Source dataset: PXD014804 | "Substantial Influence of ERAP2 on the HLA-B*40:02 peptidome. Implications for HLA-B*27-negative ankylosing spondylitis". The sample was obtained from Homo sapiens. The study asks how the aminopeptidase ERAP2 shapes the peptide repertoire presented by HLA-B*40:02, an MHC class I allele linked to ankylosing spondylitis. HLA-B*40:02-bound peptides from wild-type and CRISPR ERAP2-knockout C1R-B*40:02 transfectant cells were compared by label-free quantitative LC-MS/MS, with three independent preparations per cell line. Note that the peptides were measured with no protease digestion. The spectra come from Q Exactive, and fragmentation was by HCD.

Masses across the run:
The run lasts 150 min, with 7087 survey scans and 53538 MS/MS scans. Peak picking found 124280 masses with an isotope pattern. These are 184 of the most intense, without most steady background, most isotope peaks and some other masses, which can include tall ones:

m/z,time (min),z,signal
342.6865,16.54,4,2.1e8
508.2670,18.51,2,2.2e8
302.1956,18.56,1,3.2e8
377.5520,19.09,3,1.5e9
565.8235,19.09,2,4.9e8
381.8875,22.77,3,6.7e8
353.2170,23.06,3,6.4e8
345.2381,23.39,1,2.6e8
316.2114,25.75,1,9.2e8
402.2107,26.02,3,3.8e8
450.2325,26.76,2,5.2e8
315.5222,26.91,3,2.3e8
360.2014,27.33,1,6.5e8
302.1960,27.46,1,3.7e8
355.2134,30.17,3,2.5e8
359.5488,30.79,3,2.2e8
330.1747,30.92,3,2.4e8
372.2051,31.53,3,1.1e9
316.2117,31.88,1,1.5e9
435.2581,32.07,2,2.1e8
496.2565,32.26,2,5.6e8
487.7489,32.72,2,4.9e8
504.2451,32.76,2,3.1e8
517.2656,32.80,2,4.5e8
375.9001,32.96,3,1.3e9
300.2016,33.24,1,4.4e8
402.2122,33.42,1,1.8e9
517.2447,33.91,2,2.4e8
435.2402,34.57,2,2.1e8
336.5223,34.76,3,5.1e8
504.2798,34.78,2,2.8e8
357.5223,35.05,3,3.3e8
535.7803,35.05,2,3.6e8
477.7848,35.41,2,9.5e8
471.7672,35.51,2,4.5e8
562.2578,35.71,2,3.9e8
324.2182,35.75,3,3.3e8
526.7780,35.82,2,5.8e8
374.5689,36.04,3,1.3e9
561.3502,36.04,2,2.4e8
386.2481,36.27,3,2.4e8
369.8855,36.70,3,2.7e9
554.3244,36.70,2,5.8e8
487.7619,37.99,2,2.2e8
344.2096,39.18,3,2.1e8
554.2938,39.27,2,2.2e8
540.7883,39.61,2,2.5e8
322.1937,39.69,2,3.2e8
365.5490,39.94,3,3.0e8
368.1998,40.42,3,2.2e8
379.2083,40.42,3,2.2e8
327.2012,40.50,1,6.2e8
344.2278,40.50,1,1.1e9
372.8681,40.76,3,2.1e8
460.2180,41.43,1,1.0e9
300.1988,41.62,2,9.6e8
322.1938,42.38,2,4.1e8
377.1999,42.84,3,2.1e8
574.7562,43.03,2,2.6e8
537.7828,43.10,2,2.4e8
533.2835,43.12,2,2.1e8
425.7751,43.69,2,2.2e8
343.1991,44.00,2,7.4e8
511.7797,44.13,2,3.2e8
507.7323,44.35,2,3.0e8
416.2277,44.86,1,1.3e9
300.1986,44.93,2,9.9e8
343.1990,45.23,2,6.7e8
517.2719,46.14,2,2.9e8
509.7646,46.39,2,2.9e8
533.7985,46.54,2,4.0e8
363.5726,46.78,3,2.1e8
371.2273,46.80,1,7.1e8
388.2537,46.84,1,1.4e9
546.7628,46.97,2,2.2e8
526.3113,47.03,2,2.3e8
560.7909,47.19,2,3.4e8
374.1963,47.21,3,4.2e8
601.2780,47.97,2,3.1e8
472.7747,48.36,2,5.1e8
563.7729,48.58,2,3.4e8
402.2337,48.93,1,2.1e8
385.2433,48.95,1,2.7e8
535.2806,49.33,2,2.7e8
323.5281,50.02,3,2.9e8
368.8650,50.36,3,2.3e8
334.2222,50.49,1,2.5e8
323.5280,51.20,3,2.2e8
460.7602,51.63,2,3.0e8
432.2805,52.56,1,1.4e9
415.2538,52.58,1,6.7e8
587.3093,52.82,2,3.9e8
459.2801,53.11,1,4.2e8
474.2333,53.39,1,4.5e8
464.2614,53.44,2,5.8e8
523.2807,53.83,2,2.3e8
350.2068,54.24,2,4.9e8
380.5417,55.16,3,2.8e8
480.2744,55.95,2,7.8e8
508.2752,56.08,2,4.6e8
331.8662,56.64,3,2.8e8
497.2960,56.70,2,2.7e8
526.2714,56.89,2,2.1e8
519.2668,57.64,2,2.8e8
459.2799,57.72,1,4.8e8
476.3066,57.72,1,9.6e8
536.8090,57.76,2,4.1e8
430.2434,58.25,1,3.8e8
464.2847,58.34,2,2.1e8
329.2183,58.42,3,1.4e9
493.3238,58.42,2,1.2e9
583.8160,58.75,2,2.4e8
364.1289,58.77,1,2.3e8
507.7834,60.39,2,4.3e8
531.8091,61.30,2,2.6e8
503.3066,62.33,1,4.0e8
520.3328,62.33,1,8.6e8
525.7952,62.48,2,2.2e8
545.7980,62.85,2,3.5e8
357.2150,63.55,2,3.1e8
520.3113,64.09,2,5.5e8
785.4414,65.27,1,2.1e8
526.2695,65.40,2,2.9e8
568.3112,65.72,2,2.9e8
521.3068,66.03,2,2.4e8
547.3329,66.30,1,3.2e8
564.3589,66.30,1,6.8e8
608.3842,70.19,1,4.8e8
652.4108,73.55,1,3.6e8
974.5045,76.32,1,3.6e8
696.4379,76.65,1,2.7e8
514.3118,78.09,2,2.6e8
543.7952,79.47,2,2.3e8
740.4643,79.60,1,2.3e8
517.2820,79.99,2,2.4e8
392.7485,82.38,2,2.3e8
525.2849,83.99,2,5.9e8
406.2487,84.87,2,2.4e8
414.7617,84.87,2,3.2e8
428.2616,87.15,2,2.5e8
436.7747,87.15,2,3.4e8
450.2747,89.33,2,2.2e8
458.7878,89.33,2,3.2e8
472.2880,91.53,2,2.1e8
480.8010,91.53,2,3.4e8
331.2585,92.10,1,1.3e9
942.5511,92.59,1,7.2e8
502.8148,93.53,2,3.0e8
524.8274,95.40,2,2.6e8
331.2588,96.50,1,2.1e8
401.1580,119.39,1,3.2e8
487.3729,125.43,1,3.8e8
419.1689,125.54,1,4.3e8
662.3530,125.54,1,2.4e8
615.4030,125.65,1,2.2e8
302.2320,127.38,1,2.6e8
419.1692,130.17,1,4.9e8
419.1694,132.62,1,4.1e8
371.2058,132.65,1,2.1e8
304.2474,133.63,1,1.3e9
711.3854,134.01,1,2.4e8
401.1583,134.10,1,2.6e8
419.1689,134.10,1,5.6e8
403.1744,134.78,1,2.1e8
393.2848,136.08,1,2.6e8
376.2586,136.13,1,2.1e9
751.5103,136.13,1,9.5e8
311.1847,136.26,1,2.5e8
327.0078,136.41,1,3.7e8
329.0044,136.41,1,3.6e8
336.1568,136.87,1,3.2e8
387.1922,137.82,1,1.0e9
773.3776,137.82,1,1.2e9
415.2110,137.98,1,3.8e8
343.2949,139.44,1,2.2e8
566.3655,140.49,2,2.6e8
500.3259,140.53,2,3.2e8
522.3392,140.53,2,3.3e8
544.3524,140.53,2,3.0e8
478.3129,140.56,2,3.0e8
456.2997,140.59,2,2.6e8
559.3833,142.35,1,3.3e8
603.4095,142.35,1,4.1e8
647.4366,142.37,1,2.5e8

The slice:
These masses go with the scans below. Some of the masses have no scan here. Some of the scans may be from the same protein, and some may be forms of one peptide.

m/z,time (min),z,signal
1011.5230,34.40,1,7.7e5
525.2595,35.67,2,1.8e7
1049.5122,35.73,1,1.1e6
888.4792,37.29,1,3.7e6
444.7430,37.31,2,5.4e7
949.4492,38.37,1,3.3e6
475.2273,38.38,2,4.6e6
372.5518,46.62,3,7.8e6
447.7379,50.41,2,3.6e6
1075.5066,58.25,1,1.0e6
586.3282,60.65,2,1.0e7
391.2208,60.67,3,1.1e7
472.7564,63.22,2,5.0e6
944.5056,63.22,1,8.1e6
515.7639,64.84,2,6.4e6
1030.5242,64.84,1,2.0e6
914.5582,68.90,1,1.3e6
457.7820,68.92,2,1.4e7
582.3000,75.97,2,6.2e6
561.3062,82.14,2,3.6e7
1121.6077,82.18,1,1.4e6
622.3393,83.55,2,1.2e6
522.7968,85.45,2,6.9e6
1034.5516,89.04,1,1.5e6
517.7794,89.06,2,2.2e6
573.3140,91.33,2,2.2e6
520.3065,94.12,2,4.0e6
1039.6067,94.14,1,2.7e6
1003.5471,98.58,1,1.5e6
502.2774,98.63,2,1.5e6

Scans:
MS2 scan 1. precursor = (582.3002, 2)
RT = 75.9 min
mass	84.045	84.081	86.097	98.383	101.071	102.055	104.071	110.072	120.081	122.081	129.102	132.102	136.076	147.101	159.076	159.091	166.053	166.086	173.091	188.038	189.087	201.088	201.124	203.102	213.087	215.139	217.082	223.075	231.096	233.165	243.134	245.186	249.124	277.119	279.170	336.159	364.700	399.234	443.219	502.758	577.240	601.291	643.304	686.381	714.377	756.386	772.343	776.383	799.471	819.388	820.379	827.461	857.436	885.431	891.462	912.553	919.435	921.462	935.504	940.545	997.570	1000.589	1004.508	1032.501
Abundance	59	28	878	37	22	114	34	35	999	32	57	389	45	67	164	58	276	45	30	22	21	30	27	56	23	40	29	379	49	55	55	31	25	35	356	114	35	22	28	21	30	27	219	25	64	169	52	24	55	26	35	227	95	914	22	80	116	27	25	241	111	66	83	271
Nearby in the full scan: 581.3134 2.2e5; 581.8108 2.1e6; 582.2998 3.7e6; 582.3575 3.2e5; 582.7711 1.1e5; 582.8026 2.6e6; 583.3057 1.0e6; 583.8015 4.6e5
Putative peptide: IEREDIEFI
Probability: 99%
Source protein: T-complex protein 1 subunit delta (CCT4, P50991)
Matched peaks:
ion	m/z
y1+ +I	132.102
y2+ +F	279.170
y7+	921.462
b2+ +IE	243.134
b3+ +R	399.234
b5+ +ED	643.304
b6+ +I	756.386
b7+ +E	885.431
b7++	443.219
b8+ +F	1032.501
a2+	215.139
a7+	857.436
a8+	1004.508
internal EF-CO	249.124
internal EF	277.119
immonium E-H2O	84.045
immonium L/I	86.097
immonium E	102.055
immonium F	120.081

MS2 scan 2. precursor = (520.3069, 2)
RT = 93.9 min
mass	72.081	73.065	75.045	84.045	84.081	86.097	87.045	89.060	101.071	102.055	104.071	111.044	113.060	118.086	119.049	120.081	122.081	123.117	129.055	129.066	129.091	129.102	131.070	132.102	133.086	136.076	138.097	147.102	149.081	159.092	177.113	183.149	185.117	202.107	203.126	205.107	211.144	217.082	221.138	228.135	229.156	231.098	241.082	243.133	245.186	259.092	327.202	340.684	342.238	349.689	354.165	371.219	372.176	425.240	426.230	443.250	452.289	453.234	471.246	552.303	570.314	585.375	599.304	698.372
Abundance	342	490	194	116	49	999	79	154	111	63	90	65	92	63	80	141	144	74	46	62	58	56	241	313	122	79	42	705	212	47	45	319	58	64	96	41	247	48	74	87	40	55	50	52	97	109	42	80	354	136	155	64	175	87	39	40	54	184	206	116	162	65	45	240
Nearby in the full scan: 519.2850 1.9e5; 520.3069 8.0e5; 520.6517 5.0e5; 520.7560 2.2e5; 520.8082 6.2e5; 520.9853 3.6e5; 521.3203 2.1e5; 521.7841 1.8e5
Putative peptide: EELVVQPLL
Probability: 99%
Source protein: T-complex protein 1 subunit delta (CCT4, P50991)
Matched peaks:
ion	m/z
y1+ +L	132.102
y2+ +L	245.186
y3+ +P	342.238
b2+ +EE	259.092
b3+ +L	372.176
b4+ +V	471.246
b5+ +V	570.314
b6+ +Q	698.372
y4-H2O+	452.289
b2-H2O+	241.082
b3-H2O+	354.165
b4-H2O+	453.234
b5-H2O+	552.303
a1+	102.055
a2+	231.098
a4+	443.250
internal VVQ	327.202
immonium V	72.081
immonium E-H2O	84.045
immonium L/I	86.097
immonium Q	101.071

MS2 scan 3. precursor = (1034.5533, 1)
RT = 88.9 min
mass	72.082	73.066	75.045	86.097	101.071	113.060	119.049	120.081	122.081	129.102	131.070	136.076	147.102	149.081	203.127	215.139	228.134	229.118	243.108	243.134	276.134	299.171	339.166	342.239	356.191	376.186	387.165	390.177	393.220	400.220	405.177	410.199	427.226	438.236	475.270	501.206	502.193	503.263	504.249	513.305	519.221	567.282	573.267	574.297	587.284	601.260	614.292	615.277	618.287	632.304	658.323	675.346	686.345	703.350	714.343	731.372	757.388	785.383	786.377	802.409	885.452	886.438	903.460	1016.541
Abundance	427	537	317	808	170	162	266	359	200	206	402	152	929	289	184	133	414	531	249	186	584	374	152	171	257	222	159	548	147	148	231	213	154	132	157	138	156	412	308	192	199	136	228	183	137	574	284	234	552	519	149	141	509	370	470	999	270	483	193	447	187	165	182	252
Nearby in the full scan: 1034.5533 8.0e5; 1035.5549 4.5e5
Putative peptide: VEFQNLATL
Probability: 99%
Source protein: DNA-directed RNA polymerase II subunit RPB1 (POLR2A, P24928)
Matched peaks:
ion	m/z
b2+ +VE	229.118
b3+ +F	376.186
b4+ +Q	504.249
b5+ +N	618.287
b6+ +L	731.372
b7+ +A	802.409
b8+ +T	903.460
y2-H2O+	215.139
y5-H2O+	513.305
b5-NH3+	601.260
b6-NH3+	714.343
b7-NH3+	785.383
b8-H2O+	885.452
b8-NH3+	886.438
parent-H2O+	1016.541
internal NLA	299.171
internal QNL	356.191
internal EFQ-H2O	387.165
internal FQN	390.177
internal NLAT	400.220
internal EFQ	405.177
internal QNLA	427.226
internal FQNL	503.263
internal EFQN	519.221
immonium V	72.082
immonium L/I	86.097
immonium Q	101.071
immonium F	120.081

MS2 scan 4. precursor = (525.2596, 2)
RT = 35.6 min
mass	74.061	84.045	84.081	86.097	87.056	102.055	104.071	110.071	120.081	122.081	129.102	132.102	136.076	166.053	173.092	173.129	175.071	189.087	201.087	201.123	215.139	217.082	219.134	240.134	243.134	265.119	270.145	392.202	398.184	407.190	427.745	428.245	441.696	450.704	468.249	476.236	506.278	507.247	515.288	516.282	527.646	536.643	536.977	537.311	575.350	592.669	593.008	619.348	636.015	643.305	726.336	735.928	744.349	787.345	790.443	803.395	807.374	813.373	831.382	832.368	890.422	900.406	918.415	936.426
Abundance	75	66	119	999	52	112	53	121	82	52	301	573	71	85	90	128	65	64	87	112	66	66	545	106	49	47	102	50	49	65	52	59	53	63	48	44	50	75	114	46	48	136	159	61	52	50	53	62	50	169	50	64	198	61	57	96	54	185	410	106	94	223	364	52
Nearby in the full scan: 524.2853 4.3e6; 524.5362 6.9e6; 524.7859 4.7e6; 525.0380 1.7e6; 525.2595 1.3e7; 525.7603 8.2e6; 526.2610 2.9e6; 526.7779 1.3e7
Putative peptide: LEREDTSSL
Probability: 99%
Source protein: Bromo adjacent homology domain-containing 1 protein (BAHD1, Q8TBE0)
Matched peaks:
ion	m/z
y1+ +L	132.102
y2+ +S	219.134
y8+	936.426
b2+ +LE	243.134
b5+ +RED	643.305
b6+ +T	744.349
b7+ +S	831.382
b8+ +S	918.415
y2-H2O+	201.123
b6-H2O+	726.336
b7-H2O+	813.373
b7-H2O++	407.190
b8-H2O+	900.406
b8-H2O++	450.704
a2+	215.139
a7+	803.395
a8+	890.422
internal SS	175.071
internal TS	189.087
internal DT	217.082
immonium T	74.061
immonium E-H2O	84.045
immonium L/I	86.097
immonium E	102.055

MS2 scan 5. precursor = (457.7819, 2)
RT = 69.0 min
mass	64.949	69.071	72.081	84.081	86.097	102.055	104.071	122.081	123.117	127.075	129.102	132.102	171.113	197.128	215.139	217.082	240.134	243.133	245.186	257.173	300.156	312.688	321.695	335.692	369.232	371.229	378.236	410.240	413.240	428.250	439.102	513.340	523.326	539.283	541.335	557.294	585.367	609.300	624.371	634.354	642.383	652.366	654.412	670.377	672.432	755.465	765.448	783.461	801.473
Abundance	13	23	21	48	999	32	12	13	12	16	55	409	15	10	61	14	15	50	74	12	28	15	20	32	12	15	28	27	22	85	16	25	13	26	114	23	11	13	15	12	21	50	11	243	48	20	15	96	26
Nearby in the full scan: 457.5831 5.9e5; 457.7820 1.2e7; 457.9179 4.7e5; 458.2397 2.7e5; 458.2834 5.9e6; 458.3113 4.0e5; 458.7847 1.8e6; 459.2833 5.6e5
Putative peptide: LEKGIEIL
Probability: 85%
Next best: EIKGEILL, 5%
Source protein: T-complex protein 1 subunit delta (CCT4, P50991)
Matched peaks under the best match:
ion	m/z
y1+ +L	132.102
y2+ +I	245.186
y6+	672.432
y7+ +E	801.473
b2+ +LE	243.133
b3+ +K	371.229
b4+ +G	428.250
b5+ +I	541.335
b6+ +E	670.377
b6++	335.692
b7+ +I	783.461
y6-H2O+	654.412
b4-H2O+	410.240
b5-H2O+	523.326
b6-H2O+	652.366
b7-H2O+	765.448
a2+	215.139
a5+	513.340
a6+	642.383
a7+	755.465
internal GI	171.113
internal GIE	300.156
internal GIEI	413.240
immonium K-NH3	84.081
immonium L/I	86.097
immonium E	102.055

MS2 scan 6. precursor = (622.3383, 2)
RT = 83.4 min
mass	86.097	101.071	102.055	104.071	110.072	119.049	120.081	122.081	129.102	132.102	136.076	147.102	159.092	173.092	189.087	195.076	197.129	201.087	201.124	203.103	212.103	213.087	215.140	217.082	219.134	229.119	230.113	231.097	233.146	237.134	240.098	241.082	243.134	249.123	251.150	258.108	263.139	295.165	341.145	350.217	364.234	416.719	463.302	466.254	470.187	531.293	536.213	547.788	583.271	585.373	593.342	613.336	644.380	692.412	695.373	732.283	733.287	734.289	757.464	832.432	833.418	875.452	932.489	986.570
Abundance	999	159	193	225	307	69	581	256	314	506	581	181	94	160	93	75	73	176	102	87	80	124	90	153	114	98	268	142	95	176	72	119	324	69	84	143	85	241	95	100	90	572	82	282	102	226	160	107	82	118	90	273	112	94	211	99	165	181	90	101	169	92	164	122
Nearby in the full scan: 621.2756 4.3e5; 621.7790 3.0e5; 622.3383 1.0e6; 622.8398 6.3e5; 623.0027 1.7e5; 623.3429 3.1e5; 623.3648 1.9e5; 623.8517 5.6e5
Putative peptide: QETQLIHVYL
Probability: 99%
Source protein: Sorting nexin-8 (SNX8, Q9Y5X2)
Matched peaks:
ion	m/z
y1+ +L	132.102
y2+ +Y	295.165
y4+ +HV	531.293
y5+ +I	644.380
y6+ +L	757.464
y8+ +TQ	986.570
b2+ +QE	258.108
b2-H2O+	240.098
b2-NH3+	241.082
b3-H2O+	341.145
b4-NH3+	470.187
b5-NH3+	583.271
b6-H2O+	695.373
b7-H2O+	832.432
b7-NH3+	833.418
b7-H2O++	416.719
b8-NH3+	932.489
b8-H2O++	466.254
b9-H2O++	547.788
a1+	101.071
a2+	230.113
parent-H2O++	613.336
internal ET-CO	203.103
internal ET-H2O	213.087
internal ET	231.097
internal HV	237.134
internal IH	251.150
internal VY	263.139
internal IHV	350.217
internal LIH	364.234
internal LIHV	463.302
immonium L/I	86.097
immonium E	102.055
immonium H	110.072
immonium Y	136.076

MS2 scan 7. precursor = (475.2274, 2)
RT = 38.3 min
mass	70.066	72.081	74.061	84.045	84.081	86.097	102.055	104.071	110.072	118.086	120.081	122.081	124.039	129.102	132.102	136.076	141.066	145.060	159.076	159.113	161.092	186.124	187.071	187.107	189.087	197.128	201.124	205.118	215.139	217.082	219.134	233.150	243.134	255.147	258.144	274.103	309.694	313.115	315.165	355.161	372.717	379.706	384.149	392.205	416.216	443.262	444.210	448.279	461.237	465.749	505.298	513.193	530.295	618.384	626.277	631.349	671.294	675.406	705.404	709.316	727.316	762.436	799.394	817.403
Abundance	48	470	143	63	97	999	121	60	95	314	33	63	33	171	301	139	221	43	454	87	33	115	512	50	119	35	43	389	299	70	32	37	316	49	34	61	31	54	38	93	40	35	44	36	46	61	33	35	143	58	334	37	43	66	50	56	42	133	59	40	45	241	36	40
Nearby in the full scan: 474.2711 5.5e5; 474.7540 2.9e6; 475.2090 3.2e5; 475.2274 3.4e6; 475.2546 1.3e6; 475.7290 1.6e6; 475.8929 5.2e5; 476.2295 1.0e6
Putative peptide: IEAGDGTTSV
Probability: 90%
Source protein: T-complex protein 1 subunit delta (CCT4, P50991)
Matched peaks:
ion	m/z
y1+ +V	118.086
y2+ +S	205.118
b2+ +IE	243.134
y2-H2O+	187.107
b7-H2O+	626.277
b8-H2O+	727.316
a2+	215.139
immonium V	72.081
immonium T	74.061
immonium E-H2O	84.045
immonium L/I	86.097
immonium E	102.055
Probably co-isolated: GESGLGKSTL (2+), giving y1+ 132.102, b2+ 187.071, y2+ 233.150, b3+ 274.103, b5+ 444.210, y4+ 448.279, y5+ 505.298, y6+ 618.384, y7+ 675.406, y8+ 762.436, b9+ 817.403

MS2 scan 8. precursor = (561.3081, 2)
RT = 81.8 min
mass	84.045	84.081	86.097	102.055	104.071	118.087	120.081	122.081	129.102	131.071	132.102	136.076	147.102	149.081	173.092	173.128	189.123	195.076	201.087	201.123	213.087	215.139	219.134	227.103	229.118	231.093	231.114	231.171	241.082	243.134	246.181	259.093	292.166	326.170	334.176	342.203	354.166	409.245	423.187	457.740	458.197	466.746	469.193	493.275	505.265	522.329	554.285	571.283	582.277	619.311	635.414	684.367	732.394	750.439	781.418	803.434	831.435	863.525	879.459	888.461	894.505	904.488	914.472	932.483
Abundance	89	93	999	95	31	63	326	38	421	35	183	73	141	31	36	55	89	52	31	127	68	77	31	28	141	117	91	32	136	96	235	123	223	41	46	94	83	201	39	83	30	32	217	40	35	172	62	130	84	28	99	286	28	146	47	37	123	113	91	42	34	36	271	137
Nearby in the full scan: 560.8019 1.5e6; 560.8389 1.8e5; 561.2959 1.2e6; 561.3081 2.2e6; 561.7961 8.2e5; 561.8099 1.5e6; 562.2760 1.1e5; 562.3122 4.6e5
Putative peptide: EELDIIYKV
Probability: 99%
Source protein: Developmentally-regulated GTP-binding protein 1 (DRG1, Q9Y295)
Matched peaks:
ion	m/z
y1+ +V	118.087
y2+ +K	246.181
y3+ +Y	409.245
y4+ +I	522.329
y5+ +I	635.414
y6+ +D	750.439
y7+ +L	863.525
b2+ +EE	259.093
b2-H2O+	241.082
b3-H2O+	354.166
b4-H2O+	469.193
b5-H2O+	582.277
a1+	102.055
internal LD-CO	201.123
internal EL-CO	215.139
internal LD	229.118
internal EL	243.134
internal YK	292.166
internal LDI	342.203
internal DIIY	505.265
immonium E-H2O	84.045
immonium K-NH3	84.081
immonium L/I	86.097
immonium Y	136.076

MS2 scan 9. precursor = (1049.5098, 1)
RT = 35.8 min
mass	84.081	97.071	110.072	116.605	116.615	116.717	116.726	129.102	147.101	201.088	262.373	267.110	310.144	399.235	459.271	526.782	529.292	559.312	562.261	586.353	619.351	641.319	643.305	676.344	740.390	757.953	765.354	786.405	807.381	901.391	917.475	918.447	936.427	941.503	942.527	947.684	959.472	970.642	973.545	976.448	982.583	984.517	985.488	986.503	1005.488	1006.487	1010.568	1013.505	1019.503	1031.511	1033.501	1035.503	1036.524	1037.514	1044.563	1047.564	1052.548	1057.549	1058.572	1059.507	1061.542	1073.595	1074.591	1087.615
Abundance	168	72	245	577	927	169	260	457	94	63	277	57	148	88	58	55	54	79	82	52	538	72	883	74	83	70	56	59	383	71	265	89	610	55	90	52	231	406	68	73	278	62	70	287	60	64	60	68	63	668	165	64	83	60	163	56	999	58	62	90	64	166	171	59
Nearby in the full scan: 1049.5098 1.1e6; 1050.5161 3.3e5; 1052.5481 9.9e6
Putative peptide: LEREDTSSL
Probability: 95%
Source protein: Bromo adjacent homology domain-containing 1 protein (BAHD1, Q8TBE0)
Matched peaks:
ion	m/z
y7+	807.381
y8+ +E	936.427
b3+ +LER	399.235
b5+ +ED	643.305
b8-NH3+	901.391
parent-H2O+	1031.511

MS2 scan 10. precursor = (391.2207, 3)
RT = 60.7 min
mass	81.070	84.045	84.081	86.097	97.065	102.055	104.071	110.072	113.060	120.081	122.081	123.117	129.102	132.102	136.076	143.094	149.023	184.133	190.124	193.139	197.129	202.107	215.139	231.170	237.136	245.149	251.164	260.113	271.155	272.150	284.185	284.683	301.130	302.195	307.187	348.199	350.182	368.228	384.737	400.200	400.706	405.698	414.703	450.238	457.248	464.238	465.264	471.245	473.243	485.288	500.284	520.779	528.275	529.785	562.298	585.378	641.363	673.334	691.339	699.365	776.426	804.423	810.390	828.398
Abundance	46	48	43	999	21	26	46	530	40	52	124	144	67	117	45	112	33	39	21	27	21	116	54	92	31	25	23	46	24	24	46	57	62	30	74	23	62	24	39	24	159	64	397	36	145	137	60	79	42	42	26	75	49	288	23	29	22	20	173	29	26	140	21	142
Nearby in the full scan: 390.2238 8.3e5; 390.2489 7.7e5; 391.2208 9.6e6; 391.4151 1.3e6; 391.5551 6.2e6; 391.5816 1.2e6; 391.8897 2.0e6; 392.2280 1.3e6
Putative peptide: LERELYHVI
Probability: 99%
Source protein: DNA-directed RNA polymerase II subunit RPB1 (POLR2A, P24928)
Matched peaks:
ion	m/z
y1+ +I	132.102
y2+ +V	231.170
y3+ +H	368.228
y7++	465.264
y8++ +E	529.785
b4+	528.275
b5+ +L	641.363
b6+ +Y	804.423
b7++ +H	471.245
b8++ +V	520.779
a2+	215.139
a4+	500.284
a6+	776.426
internal HV	237.136
internal YH	301.130
internal YHV	400.200
internal RELY	562.298
immonium E-H2O	84.045
immonium L/I	86.097
immonium E	102.055
immonium H	110.072
immonium Y	136.076

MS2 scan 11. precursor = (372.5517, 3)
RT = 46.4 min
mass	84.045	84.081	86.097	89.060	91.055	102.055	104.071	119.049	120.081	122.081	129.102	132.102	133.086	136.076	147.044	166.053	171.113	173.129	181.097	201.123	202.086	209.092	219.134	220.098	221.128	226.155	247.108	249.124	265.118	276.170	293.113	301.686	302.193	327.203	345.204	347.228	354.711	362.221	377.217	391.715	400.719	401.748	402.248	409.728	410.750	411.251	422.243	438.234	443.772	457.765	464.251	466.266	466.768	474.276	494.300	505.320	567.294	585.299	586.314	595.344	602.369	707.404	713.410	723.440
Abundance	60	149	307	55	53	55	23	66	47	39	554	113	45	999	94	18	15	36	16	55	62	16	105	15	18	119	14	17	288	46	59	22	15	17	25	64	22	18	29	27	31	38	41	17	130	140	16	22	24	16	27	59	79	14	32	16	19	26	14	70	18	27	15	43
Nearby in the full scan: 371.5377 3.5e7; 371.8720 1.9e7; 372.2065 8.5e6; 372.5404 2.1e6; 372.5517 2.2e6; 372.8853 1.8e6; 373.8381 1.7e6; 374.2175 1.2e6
Putative peptide: no reliable match

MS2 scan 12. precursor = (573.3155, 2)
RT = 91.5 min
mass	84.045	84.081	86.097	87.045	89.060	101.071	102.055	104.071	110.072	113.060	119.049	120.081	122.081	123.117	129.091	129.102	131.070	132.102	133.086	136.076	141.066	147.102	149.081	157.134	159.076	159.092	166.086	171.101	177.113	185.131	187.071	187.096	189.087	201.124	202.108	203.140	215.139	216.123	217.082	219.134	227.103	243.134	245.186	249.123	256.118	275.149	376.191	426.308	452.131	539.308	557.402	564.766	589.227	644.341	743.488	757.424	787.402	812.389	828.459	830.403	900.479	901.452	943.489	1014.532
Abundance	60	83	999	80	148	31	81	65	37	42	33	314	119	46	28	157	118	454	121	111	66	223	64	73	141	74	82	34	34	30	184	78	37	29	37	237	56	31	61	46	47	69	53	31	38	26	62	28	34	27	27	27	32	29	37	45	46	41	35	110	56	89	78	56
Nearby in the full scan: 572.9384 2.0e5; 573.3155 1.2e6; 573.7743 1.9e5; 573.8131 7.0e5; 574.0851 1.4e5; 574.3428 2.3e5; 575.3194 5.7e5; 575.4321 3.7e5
Putative peptide: GETDWKLIAI
Probability: 99%
Source protein: Inorganic pyrophosphatase 2, mitochondrial (PPA2, Q9H2U2)
Matched peaks:
ion	m/z
y1+ +I	132.102
y2+ +A	203.140
y5+ +KLI	557.402
y6+ +W	743.488
b2+ +GE	187.071
b5+ +TDW	589.227
b7+ +KL	830.403
b8+ +I	943.489
b9+ +A	1014.532
y2-H2O+	185.131
b7-H2O+	812.389
a2+	159.076
internal TD-CO	189.087
internal TD	217.082
internal KLIA	426.308
immonium E-H2O	84.045
immonium K-NH3	84.081
immonium L/I	86.097
immonium E	102.055
immonium W	159.092

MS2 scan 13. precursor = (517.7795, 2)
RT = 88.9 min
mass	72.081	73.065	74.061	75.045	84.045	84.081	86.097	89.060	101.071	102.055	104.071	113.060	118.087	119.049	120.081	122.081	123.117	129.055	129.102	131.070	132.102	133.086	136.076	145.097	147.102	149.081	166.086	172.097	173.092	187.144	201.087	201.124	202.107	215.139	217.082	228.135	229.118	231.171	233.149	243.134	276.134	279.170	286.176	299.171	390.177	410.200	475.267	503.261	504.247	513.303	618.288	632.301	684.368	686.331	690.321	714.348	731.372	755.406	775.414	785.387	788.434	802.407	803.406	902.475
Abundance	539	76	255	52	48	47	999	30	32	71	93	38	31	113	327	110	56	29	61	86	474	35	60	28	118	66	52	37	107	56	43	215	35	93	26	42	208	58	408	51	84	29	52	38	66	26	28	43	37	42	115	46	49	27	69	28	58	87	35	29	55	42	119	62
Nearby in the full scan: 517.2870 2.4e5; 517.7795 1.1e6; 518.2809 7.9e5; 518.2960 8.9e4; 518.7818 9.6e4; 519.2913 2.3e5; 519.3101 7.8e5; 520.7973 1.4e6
The same neutral mass as scan 3, in a different charge state and at about the same time. The peaks in common include that scan's b2+, b4+, b5+, b6+ and b7+.
Putative peptide: VEFQNLATL
Probability: 99%
Source protein: DNA-directed RNA polymerase II subunit RPB1 (POLR2A, P24928)
Matched peaks:
ion	m/z
y1+ +L	132.102
y2+ +T	233.149
b2+ +VE	229.118
b4+ +FQ	504.247
b5+ +N	618.288
b6+ +L	731.372
b7+ +A	802.407
y2-H2O+	215.139
y3-H2O+	286.176
y5-H2O+	513.303
y7-H2O+	788.434
b6-NH3+	714.348
b7-NH3+	785.387
a2+	201.124
internal AT-CO	145.097
internal AT	173.092
internal NL	228.135
internal FQ	276.134
internal NLA	299.171
internal FQN	390.177
internal FQNL	503.261
immonium V	72.081
immonium T	74.061
immonium E-H2O	84.045
immonium L/I	86.097
immonium Q	101.071
immonium E	102.055
immonium F	120.081

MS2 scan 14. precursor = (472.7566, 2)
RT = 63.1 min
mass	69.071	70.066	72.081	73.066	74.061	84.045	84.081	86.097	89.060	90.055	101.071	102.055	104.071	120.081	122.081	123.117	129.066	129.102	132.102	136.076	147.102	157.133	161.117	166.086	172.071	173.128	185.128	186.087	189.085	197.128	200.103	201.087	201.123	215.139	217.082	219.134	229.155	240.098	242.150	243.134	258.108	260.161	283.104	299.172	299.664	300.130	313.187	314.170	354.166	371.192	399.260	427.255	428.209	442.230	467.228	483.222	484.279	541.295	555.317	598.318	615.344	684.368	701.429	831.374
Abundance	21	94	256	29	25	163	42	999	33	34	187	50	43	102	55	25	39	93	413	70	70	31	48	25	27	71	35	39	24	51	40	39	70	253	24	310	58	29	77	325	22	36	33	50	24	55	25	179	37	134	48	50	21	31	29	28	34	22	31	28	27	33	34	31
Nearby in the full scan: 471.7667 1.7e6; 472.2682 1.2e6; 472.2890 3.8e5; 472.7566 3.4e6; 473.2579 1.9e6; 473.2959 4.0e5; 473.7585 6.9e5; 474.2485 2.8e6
Putative peptide: IEAINGQSL
Probability: 99%
Source protein: PDZ domain-containing protein GIPC1 (GIPC1, O14908)
Matched peaks:
ion	m/z
y1+ +L	132.102
y2+ +S	219.134
b2+ +IE	243.134
b3+ +A	314.170
b4+ +I	427.255
b5+ +N	541.295
b6+ +G	598.318
y2-H2O+	201.123
y7-H2O+	684.368
a2+	215.139
a4+	399.260
internal AI-CO	157.133
internal NG	172.071
internal AI	185.128
internal GQ	186.087
internal EA	201.087
internal AIN	299.172
internal NGQ	300.130
immonium E-H2O	84.045
immonium L/I	86.097
immonium Q	101.071
immonium E	102.055

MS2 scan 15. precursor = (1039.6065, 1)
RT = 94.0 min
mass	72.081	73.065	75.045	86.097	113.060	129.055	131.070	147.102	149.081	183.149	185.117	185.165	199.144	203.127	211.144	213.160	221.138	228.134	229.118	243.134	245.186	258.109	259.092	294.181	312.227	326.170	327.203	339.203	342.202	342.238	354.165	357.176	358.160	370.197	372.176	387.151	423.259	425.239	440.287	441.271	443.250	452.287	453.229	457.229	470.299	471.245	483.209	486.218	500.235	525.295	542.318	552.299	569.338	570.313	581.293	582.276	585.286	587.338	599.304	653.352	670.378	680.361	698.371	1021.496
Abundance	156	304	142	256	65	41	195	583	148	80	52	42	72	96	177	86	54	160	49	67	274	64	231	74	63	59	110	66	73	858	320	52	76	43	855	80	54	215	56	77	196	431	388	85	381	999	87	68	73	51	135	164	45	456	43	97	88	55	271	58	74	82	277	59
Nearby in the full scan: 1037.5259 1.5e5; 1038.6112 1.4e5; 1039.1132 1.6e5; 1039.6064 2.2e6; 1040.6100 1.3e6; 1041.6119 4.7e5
Same neutral mass as scan 2, at another charge and at about the same time. Shared peaks include scan 2's b2+, b3+, b4+, b5+, b6+, y2+ and y3+.
Putative peptide: EELVVQPLL
Probability: 99%
Source protein: T-complex protein 1 subunit delta (CCT4, P50991)
Matched peaks:
ion	m/z
y2+ +LL	245.186
y3+ +P	342.238
y4+ +Q	470.299
b2+ +EE	259.092
b3+ +L	372.176
b4+ +V	471.245
b5+ +V	570.313
b6+ +Q	698.371
y4-H2O+	452.287
b4-H2O+	453.229
b5-H2O+	552.299
b6-H2O+	680.361
a4+	443.250
a5+	542.318
a6+	670.378
internal PL-CO	183.149
internal LV-CO	185.165
internal VV	199.144
internal PL	211.144
internal LV	213.160
internal VQ	228.134
internal EL	243.134
internal LVV	312.227
internal VVQ	327.203
internal QPL	339.203
internal ELV	342.202
internal LVVQ	440.287
internal ELVV	441.271
immonium V	72.081
immonium L/I	86.097

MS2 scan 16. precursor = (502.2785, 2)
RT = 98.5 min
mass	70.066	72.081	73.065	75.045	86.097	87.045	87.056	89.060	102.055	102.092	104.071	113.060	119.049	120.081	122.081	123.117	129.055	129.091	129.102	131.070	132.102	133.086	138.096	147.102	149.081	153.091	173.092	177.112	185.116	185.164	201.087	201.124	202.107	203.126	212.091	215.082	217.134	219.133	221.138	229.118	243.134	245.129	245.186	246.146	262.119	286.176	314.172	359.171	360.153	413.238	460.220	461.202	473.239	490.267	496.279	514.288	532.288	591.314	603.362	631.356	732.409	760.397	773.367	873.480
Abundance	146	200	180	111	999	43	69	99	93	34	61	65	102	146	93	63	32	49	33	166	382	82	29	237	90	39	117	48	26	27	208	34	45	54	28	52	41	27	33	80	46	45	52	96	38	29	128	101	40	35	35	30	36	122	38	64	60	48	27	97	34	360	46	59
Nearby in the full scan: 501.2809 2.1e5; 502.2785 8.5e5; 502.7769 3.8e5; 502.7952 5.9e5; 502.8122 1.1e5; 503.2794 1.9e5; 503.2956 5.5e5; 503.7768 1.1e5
Putative peptide: AEIVTPFNI
Probability: 99%
Source protein: DNA-directed RNA polymerase II subunit RPB1 (POLR2A, P24928)
Matched peaks:
ion	m/z
y1+ +I	132.102
y2+ +N	246.146
y4+ +PF	490.267
y5+ +T	591.314
b2+ +AE	201.087
b3+ +I	314.172
b4+ +V	413.238
b5+ +T	514.288
y2-NH3+	229.118
y4-NH3+	473.239
b5-H2O+	496.279
a2+	173.092
a3+	286.176
internal VT	201.124
internal PF-CO	217.134
internal EI	243.134
internal PF	245.129
internal FN	262.119
internal PFN	359.171
internal TPFN	460.220
immonium P	70.066
immonium V	72.081
immonium L/I	86.097
immonium N	87.056
immonium E	102.055
immonium F	120.081

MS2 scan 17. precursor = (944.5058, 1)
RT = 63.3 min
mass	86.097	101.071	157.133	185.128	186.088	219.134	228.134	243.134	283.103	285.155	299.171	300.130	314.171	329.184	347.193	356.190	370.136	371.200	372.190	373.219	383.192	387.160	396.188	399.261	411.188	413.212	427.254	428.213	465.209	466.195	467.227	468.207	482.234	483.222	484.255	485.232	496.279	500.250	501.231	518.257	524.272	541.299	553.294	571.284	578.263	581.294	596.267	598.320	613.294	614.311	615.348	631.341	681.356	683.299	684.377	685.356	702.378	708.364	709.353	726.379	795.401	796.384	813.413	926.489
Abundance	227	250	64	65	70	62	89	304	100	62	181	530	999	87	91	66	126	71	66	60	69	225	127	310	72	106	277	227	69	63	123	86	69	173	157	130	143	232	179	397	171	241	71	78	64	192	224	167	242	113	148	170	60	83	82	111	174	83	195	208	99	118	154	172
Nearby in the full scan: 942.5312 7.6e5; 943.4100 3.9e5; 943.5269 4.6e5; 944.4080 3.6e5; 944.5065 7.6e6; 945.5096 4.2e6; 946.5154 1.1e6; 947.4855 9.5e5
Same neutral mass as scan 14, at another charge and at about the same time. Shared peaks include scan 14's b2+, b3+, b4+, b5+, b6+ and y2+.
Putative peptide: IEAINGQSL
Probability: 99%
Source protein: PDZ domain-containing protein GIPC1 (GIPC1, O14908)
Matched peaks:
ion	m/z
y2+ +SL	219.134
y3+ +Q	347.193
y5+ +NG	518.257
y6+ +I	631.341
y7+ +A	702.378
b2+ +IE	243.134
b3+ +A	314.171
b4+ +I	427.254
b5+ +N	541.299
b6+ +G	598.320
b7+ +Q	726.379
b8+ +S	813.413
y3-H2O+	329.184
y5-H2O+	500.250
y5-NH3+	501.231
y6-NH3+	614.311
y7-NH3+	685.356
b5-NH3+	524.272
b6-NH3+	581.294
b7-H2O+	708.364
b7-NH3+	709.353
b8-H2O+	795.401
b8-NH3+	796.384
a4+	399.261
parent-H2O+	926.489
internal AI-CO	157.133
internal AI	185.128
internal GQ	186.088
internal IN	228.134
internal ING	285.155
internal AIN	299.171
internal NGQ	300.130
internal AING	356.190
internal NGQS	387.160
internal INGQ	413.212
internal EAIN	428.213
immonium L/I	86.097
immonium Q	101.071

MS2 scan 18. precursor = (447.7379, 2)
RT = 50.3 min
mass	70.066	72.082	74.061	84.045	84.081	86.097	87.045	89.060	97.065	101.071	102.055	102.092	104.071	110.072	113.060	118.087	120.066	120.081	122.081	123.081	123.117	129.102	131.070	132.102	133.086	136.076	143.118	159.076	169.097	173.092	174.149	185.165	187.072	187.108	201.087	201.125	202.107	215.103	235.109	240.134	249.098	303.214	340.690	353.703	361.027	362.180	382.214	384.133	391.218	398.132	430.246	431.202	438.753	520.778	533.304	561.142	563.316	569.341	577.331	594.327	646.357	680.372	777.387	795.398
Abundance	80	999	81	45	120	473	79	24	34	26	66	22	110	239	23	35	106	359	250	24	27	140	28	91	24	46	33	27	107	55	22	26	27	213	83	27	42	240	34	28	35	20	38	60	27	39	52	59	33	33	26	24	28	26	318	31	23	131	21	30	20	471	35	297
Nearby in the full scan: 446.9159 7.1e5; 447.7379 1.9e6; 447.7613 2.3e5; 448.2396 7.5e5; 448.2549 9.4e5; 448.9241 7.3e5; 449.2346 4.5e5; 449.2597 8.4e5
Putative peptide: VDFSARTV
Probability: 75%
Next best: anything else, 25%
Source protein: DNA-directed RNA polymerase II subunit RPB1 (POLR2A, P24928), if the peptide is right
Matched peaks:
ion	m/z
y1+ +V	118.087
y5+	533.304
y6+ +F	680.372
y6++	340.690
y7+ +D	795.398
b2+ +VD	215.103
b7+	777.387
y2-H2O+	201.125
a2+	187.108
internal SA	159.076
internal FS	235.109
immonium V	72.082
immonium T	74.061
immonium F	120.081

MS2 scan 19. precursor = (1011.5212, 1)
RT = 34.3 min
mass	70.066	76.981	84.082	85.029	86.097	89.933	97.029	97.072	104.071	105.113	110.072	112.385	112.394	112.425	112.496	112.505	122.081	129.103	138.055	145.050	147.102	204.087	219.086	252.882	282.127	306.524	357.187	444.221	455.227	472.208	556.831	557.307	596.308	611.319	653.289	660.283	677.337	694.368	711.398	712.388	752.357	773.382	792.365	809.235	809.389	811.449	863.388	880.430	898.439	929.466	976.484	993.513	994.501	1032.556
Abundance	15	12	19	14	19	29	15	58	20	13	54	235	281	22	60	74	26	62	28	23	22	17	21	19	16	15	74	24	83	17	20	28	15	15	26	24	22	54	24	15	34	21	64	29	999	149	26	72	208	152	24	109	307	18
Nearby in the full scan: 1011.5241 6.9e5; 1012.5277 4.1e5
Putative peptide: AERSLHDAL
Probability: 50%
Next best: AERSIHDAL, 50%
Source protein: T-complex protein 1 subunit delta (CCT4, P50991) (or a close relative)
Matched peaks under the best match:
ion	m/z
y4+	455.227
y7+ +RSL	811.449
b3+ +AER	357.187
b4+ +S	444.221
b5+ +L	557.307
b6+ +H	694.368
b7+ +D	809.389
b8+ +A	880.430
b6-NH3+	677.337
b7-NH3+	792.365
parent-H2O+	993.513
parent-NH3+	994.501
immonium L/I	86.097
immonium H	110.072

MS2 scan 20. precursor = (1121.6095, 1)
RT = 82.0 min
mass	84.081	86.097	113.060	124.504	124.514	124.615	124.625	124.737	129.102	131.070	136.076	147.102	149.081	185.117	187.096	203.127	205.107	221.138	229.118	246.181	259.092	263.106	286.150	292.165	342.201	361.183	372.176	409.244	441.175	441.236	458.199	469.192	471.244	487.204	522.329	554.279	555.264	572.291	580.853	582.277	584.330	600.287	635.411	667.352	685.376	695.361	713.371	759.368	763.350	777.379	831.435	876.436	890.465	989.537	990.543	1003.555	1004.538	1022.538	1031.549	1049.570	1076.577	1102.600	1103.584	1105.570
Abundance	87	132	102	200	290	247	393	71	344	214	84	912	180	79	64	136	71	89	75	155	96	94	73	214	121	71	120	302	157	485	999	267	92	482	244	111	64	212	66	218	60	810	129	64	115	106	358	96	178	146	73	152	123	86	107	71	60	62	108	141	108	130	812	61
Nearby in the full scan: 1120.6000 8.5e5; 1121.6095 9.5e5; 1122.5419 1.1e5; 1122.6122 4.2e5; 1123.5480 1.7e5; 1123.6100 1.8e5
The same neutral mass as scan 8, in a different charge state and at about the same time. The peaks in common include that scan's b2+, y2+, y3+, y4+ and y5+.
Putative peptide: EELDIIYKV
Probability: 99%
Source protein: Developmentally-regulated GTP-binding protein 1 (DRG1, Q9Y295)
Matched peaks:
ion	m/z
y2+ +KV	246.181
y3+ +Y	409.244
y4+ +I	522.329
y5+ +I	635.411
b2+ +EE	259.092
b3+ +L	372.176
b4+ +D	487.204
b5+ +I	600.287
b6+ +I	713.371
b7+ +Y	876.436
b8+ +K	1004.538
b4-H2O+	469.192
b5-H2O+	582.277
b6-H2O+	695.361
a5+	572.291
a6+	685.376
internal LDI	342.201
internal ELDI	471.244
immonium K-NH3	84.081
immonium L/I	86.097
immonium Y	136.076

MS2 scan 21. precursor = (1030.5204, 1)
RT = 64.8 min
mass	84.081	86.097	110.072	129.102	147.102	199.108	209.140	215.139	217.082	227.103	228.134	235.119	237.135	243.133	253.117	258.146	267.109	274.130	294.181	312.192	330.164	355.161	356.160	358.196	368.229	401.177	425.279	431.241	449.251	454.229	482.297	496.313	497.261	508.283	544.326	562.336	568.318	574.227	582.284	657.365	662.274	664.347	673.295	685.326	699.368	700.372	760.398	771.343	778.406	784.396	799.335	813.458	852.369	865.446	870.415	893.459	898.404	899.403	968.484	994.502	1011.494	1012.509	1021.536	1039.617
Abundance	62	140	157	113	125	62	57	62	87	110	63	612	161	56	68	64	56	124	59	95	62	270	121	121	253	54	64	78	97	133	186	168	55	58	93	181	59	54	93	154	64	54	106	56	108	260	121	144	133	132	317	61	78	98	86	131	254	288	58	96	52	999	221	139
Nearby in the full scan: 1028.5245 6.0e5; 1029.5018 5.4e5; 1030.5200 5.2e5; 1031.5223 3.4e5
Putative peptide: HPTIISESF
Probability: 95%
Source protein: T-complex protein 1 subunit delta (CCT4, P50991)
Matched peaks:
ion	m/z
y2+ +SF	253.117
y5+ +ISE	582.284
y8+ +PTI	893.459
b2+ +HP	235.119
b4+ +TI	449.251
b5+ +I	562.336
b7+ +SE	778.406
b8+ +S	865.446
b4-H2O+	431.241
b5-H2O+	544.326
b7-H2O+	760.398
parent-H2O+	1012.509
internal PTI-H2O	294.181
internal PTI	312.192
internal ISE	330.164
internal PTII	425.279
immonium L/I	86.097
immonium H	110.072

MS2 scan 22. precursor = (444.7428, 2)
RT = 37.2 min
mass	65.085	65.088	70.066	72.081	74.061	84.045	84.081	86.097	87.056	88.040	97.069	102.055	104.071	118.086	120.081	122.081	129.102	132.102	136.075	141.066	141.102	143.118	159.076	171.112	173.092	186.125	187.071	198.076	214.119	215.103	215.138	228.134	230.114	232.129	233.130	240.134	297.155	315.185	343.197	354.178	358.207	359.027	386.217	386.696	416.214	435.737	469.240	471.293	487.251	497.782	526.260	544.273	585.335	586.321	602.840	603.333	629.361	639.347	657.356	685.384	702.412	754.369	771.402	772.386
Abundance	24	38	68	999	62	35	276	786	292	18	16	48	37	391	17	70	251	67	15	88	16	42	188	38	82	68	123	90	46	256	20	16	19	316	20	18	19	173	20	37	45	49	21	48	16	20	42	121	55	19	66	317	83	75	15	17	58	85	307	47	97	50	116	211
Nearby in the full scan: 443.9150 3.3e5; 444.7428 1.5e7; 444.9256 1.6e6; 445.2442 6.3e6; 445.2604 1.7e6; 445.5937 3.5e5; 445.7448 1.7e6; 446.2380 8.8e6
Putative peptide: GEKTAGINV
Probability: 99%
Source protein: T-complex protein 1 subunit delta (CCT4, P50991)
Matched peaks:
ion	m/z
y1+ +V	118.086
y2+ +N	232.129
y7+	702.412
b2+ +GE	187.071
b4+ +KT	416.214
b5+ +A	487.251
b6+ +G	544.273
b7+ +I	657.356
b8+ +N	771.402
y2-H2O+	214.119
y2-NH3+	215.103
y7-NH3+	685.384
y7-NH3++	343.197
b3-H2O+	297.155
b5-H2O+	469.240
b6-H2O+	526.260
b7-H2O+	639.347
b8-NH3+	754.369
a2+	159.076
a7+	629.361
parent-H2O++	435.737
internal GI-CO	143.118
internal GI	171.112
internal TA	173.092
internal IN	228.134
internal TAG	230.114
internal KTAG	358.207
immonium V	72.081
immonium T	74.061
immonium E-H2O	84.045
immonium K-NH3	84.081
immonium L/I	86.097
immonium N	87.056
immonium E	102.055

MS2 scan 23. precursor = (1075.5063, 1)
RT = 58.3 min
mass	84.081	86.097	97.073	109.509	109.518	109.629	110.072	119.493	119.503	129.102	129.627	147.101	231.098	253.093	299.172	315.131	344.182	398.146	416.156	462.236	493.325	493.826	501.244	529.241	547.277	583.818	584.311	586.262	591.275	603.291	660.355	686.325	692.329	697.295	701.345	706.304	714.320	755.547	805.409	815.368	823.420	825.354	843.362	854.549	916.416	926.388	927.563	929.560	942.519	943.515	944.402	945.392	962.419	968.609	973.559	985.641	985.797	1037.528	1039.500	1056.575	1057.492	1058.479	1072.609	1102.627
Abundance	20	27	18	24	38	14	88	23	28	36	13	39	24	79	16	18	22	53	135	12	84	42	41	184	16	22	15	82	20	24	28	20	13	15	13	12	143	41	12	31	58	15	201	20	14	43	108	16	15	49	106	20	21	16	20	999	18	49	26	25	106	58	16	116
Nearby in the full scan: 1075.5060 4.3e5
Putative peptide: HDYLGQETL
Probability: 99%
Source protein: Frizzled-6 (FZD6, O60353)
Matched peaks:
ion	m/z
y5+	547.277
y6+ +L	660.355
y7+ +Y	823.420
b2+ +HD	253.093
b3+ +Y	416.156
b4+ +L	529.241
b5+ +G	586.262
b6+ +Q	714.320
b7+ +E	843.362
b8+ +T	944.402
y3-H2O+	344.182
y7-H2O+	805.409
b6-NH3+	697.295
b7-H2O+	825.354
a4+	501.244
a6+	686.325
a7+	815.368
a8+	916.416
parent-H2O+	1057.492
parent-NH3+	1058.479
internal LGQ	299.172
internal GQE	315.131
internal YLGQ	462.236
immonium L/I	86.097
immonium H	110.072

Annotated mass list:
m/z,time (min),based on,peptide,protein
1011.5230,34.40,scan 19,AERSLHDAL (I or L uncertain),CCT4 (or a close relative)
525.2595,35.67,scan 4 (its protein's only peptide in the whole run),LEREDTSSL,BAHD1 (rests on one peptide)
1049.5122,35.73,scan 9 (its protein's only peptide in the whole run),LEREDTSSL,BAHD1 (rests on one peptide)
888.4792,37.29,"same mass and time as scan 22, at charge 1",GEKTAGINV,CCT4
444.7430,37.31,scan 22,GEKTAGINV,CCT4
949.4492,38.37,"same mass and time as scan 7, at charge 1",IEAGDGTTSV,CCT4
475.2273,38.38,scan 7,IEAGDGTTSV,CCT4
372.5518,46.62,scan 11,no label,-
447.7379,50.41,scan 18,VDFSARTV (uncertain),"POLR2A, if the peptide is right"
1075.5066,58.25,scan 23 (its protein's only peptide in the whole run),HDYLGQETL,FZD6 (rests on one peptide)
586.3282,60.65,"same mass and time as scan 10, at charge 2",LERELYHVI,POLR2A
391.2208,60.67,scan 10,LERELYHVI,POLR2A
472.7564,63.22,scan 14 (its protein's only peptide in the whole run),IEAINGQSL,GIPC1 (rests on one peptide)
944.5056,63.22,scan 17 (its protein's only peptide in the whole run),IEAINGQSL,GIPC1 (rests on one peptide)
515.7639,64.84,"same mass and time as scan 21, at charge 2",HPTIISESF,CCT4
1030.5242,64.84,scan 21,HPTIISESF,CCT4
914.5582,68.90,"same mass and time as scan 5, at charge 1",LEKGIEIL,CCT4
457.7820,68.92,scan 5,LEKGIEIL,CCT4
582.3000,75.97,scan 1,IEREDIEFI,CCT4
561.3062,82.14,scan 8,EELDIIYKV,DRG1
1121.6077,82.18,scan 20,EELDIIYKV,DRG1
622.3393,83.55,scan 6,QETQLIHVYL,SNX8
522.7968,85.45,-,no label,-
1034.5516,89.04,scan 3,VEFQNLATL,POLR2A
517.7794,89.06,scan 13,VEFQNLATL,POLR2A
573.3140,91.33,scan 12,GETDWKLIAI,PPA2
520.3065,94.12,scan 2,EELVVQPLL,CCT4
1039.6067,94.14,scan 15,EELVVQPLL,CCT4
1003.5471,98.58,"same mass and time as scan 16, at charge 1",AEIVTPFNI,POLR2A
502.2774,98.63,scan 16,AEIVTPFNI,POLR2A

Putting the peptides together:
- Scans 1, 2, 5, 7, 15, 19, 21 and 22: 7 peptides of T-complex protein 1 subunit delta (CCT4, P50991). These scans cover residues 100-109, 129-137, 141-148, 328-336, 401-409, 487-495 and 505-513 of its 539 residues. 1 of the peptides could also come from a close relative.
- Scans 3, 10, 13 and 16: 3 peptides of DNA-directed RNA polymerase II subunit RPB1 (POLR2A, P24928). These scans cover residues 391-399, 901-909 and 1378-1386 of its 1970 residues. Scan 18 may belong here too.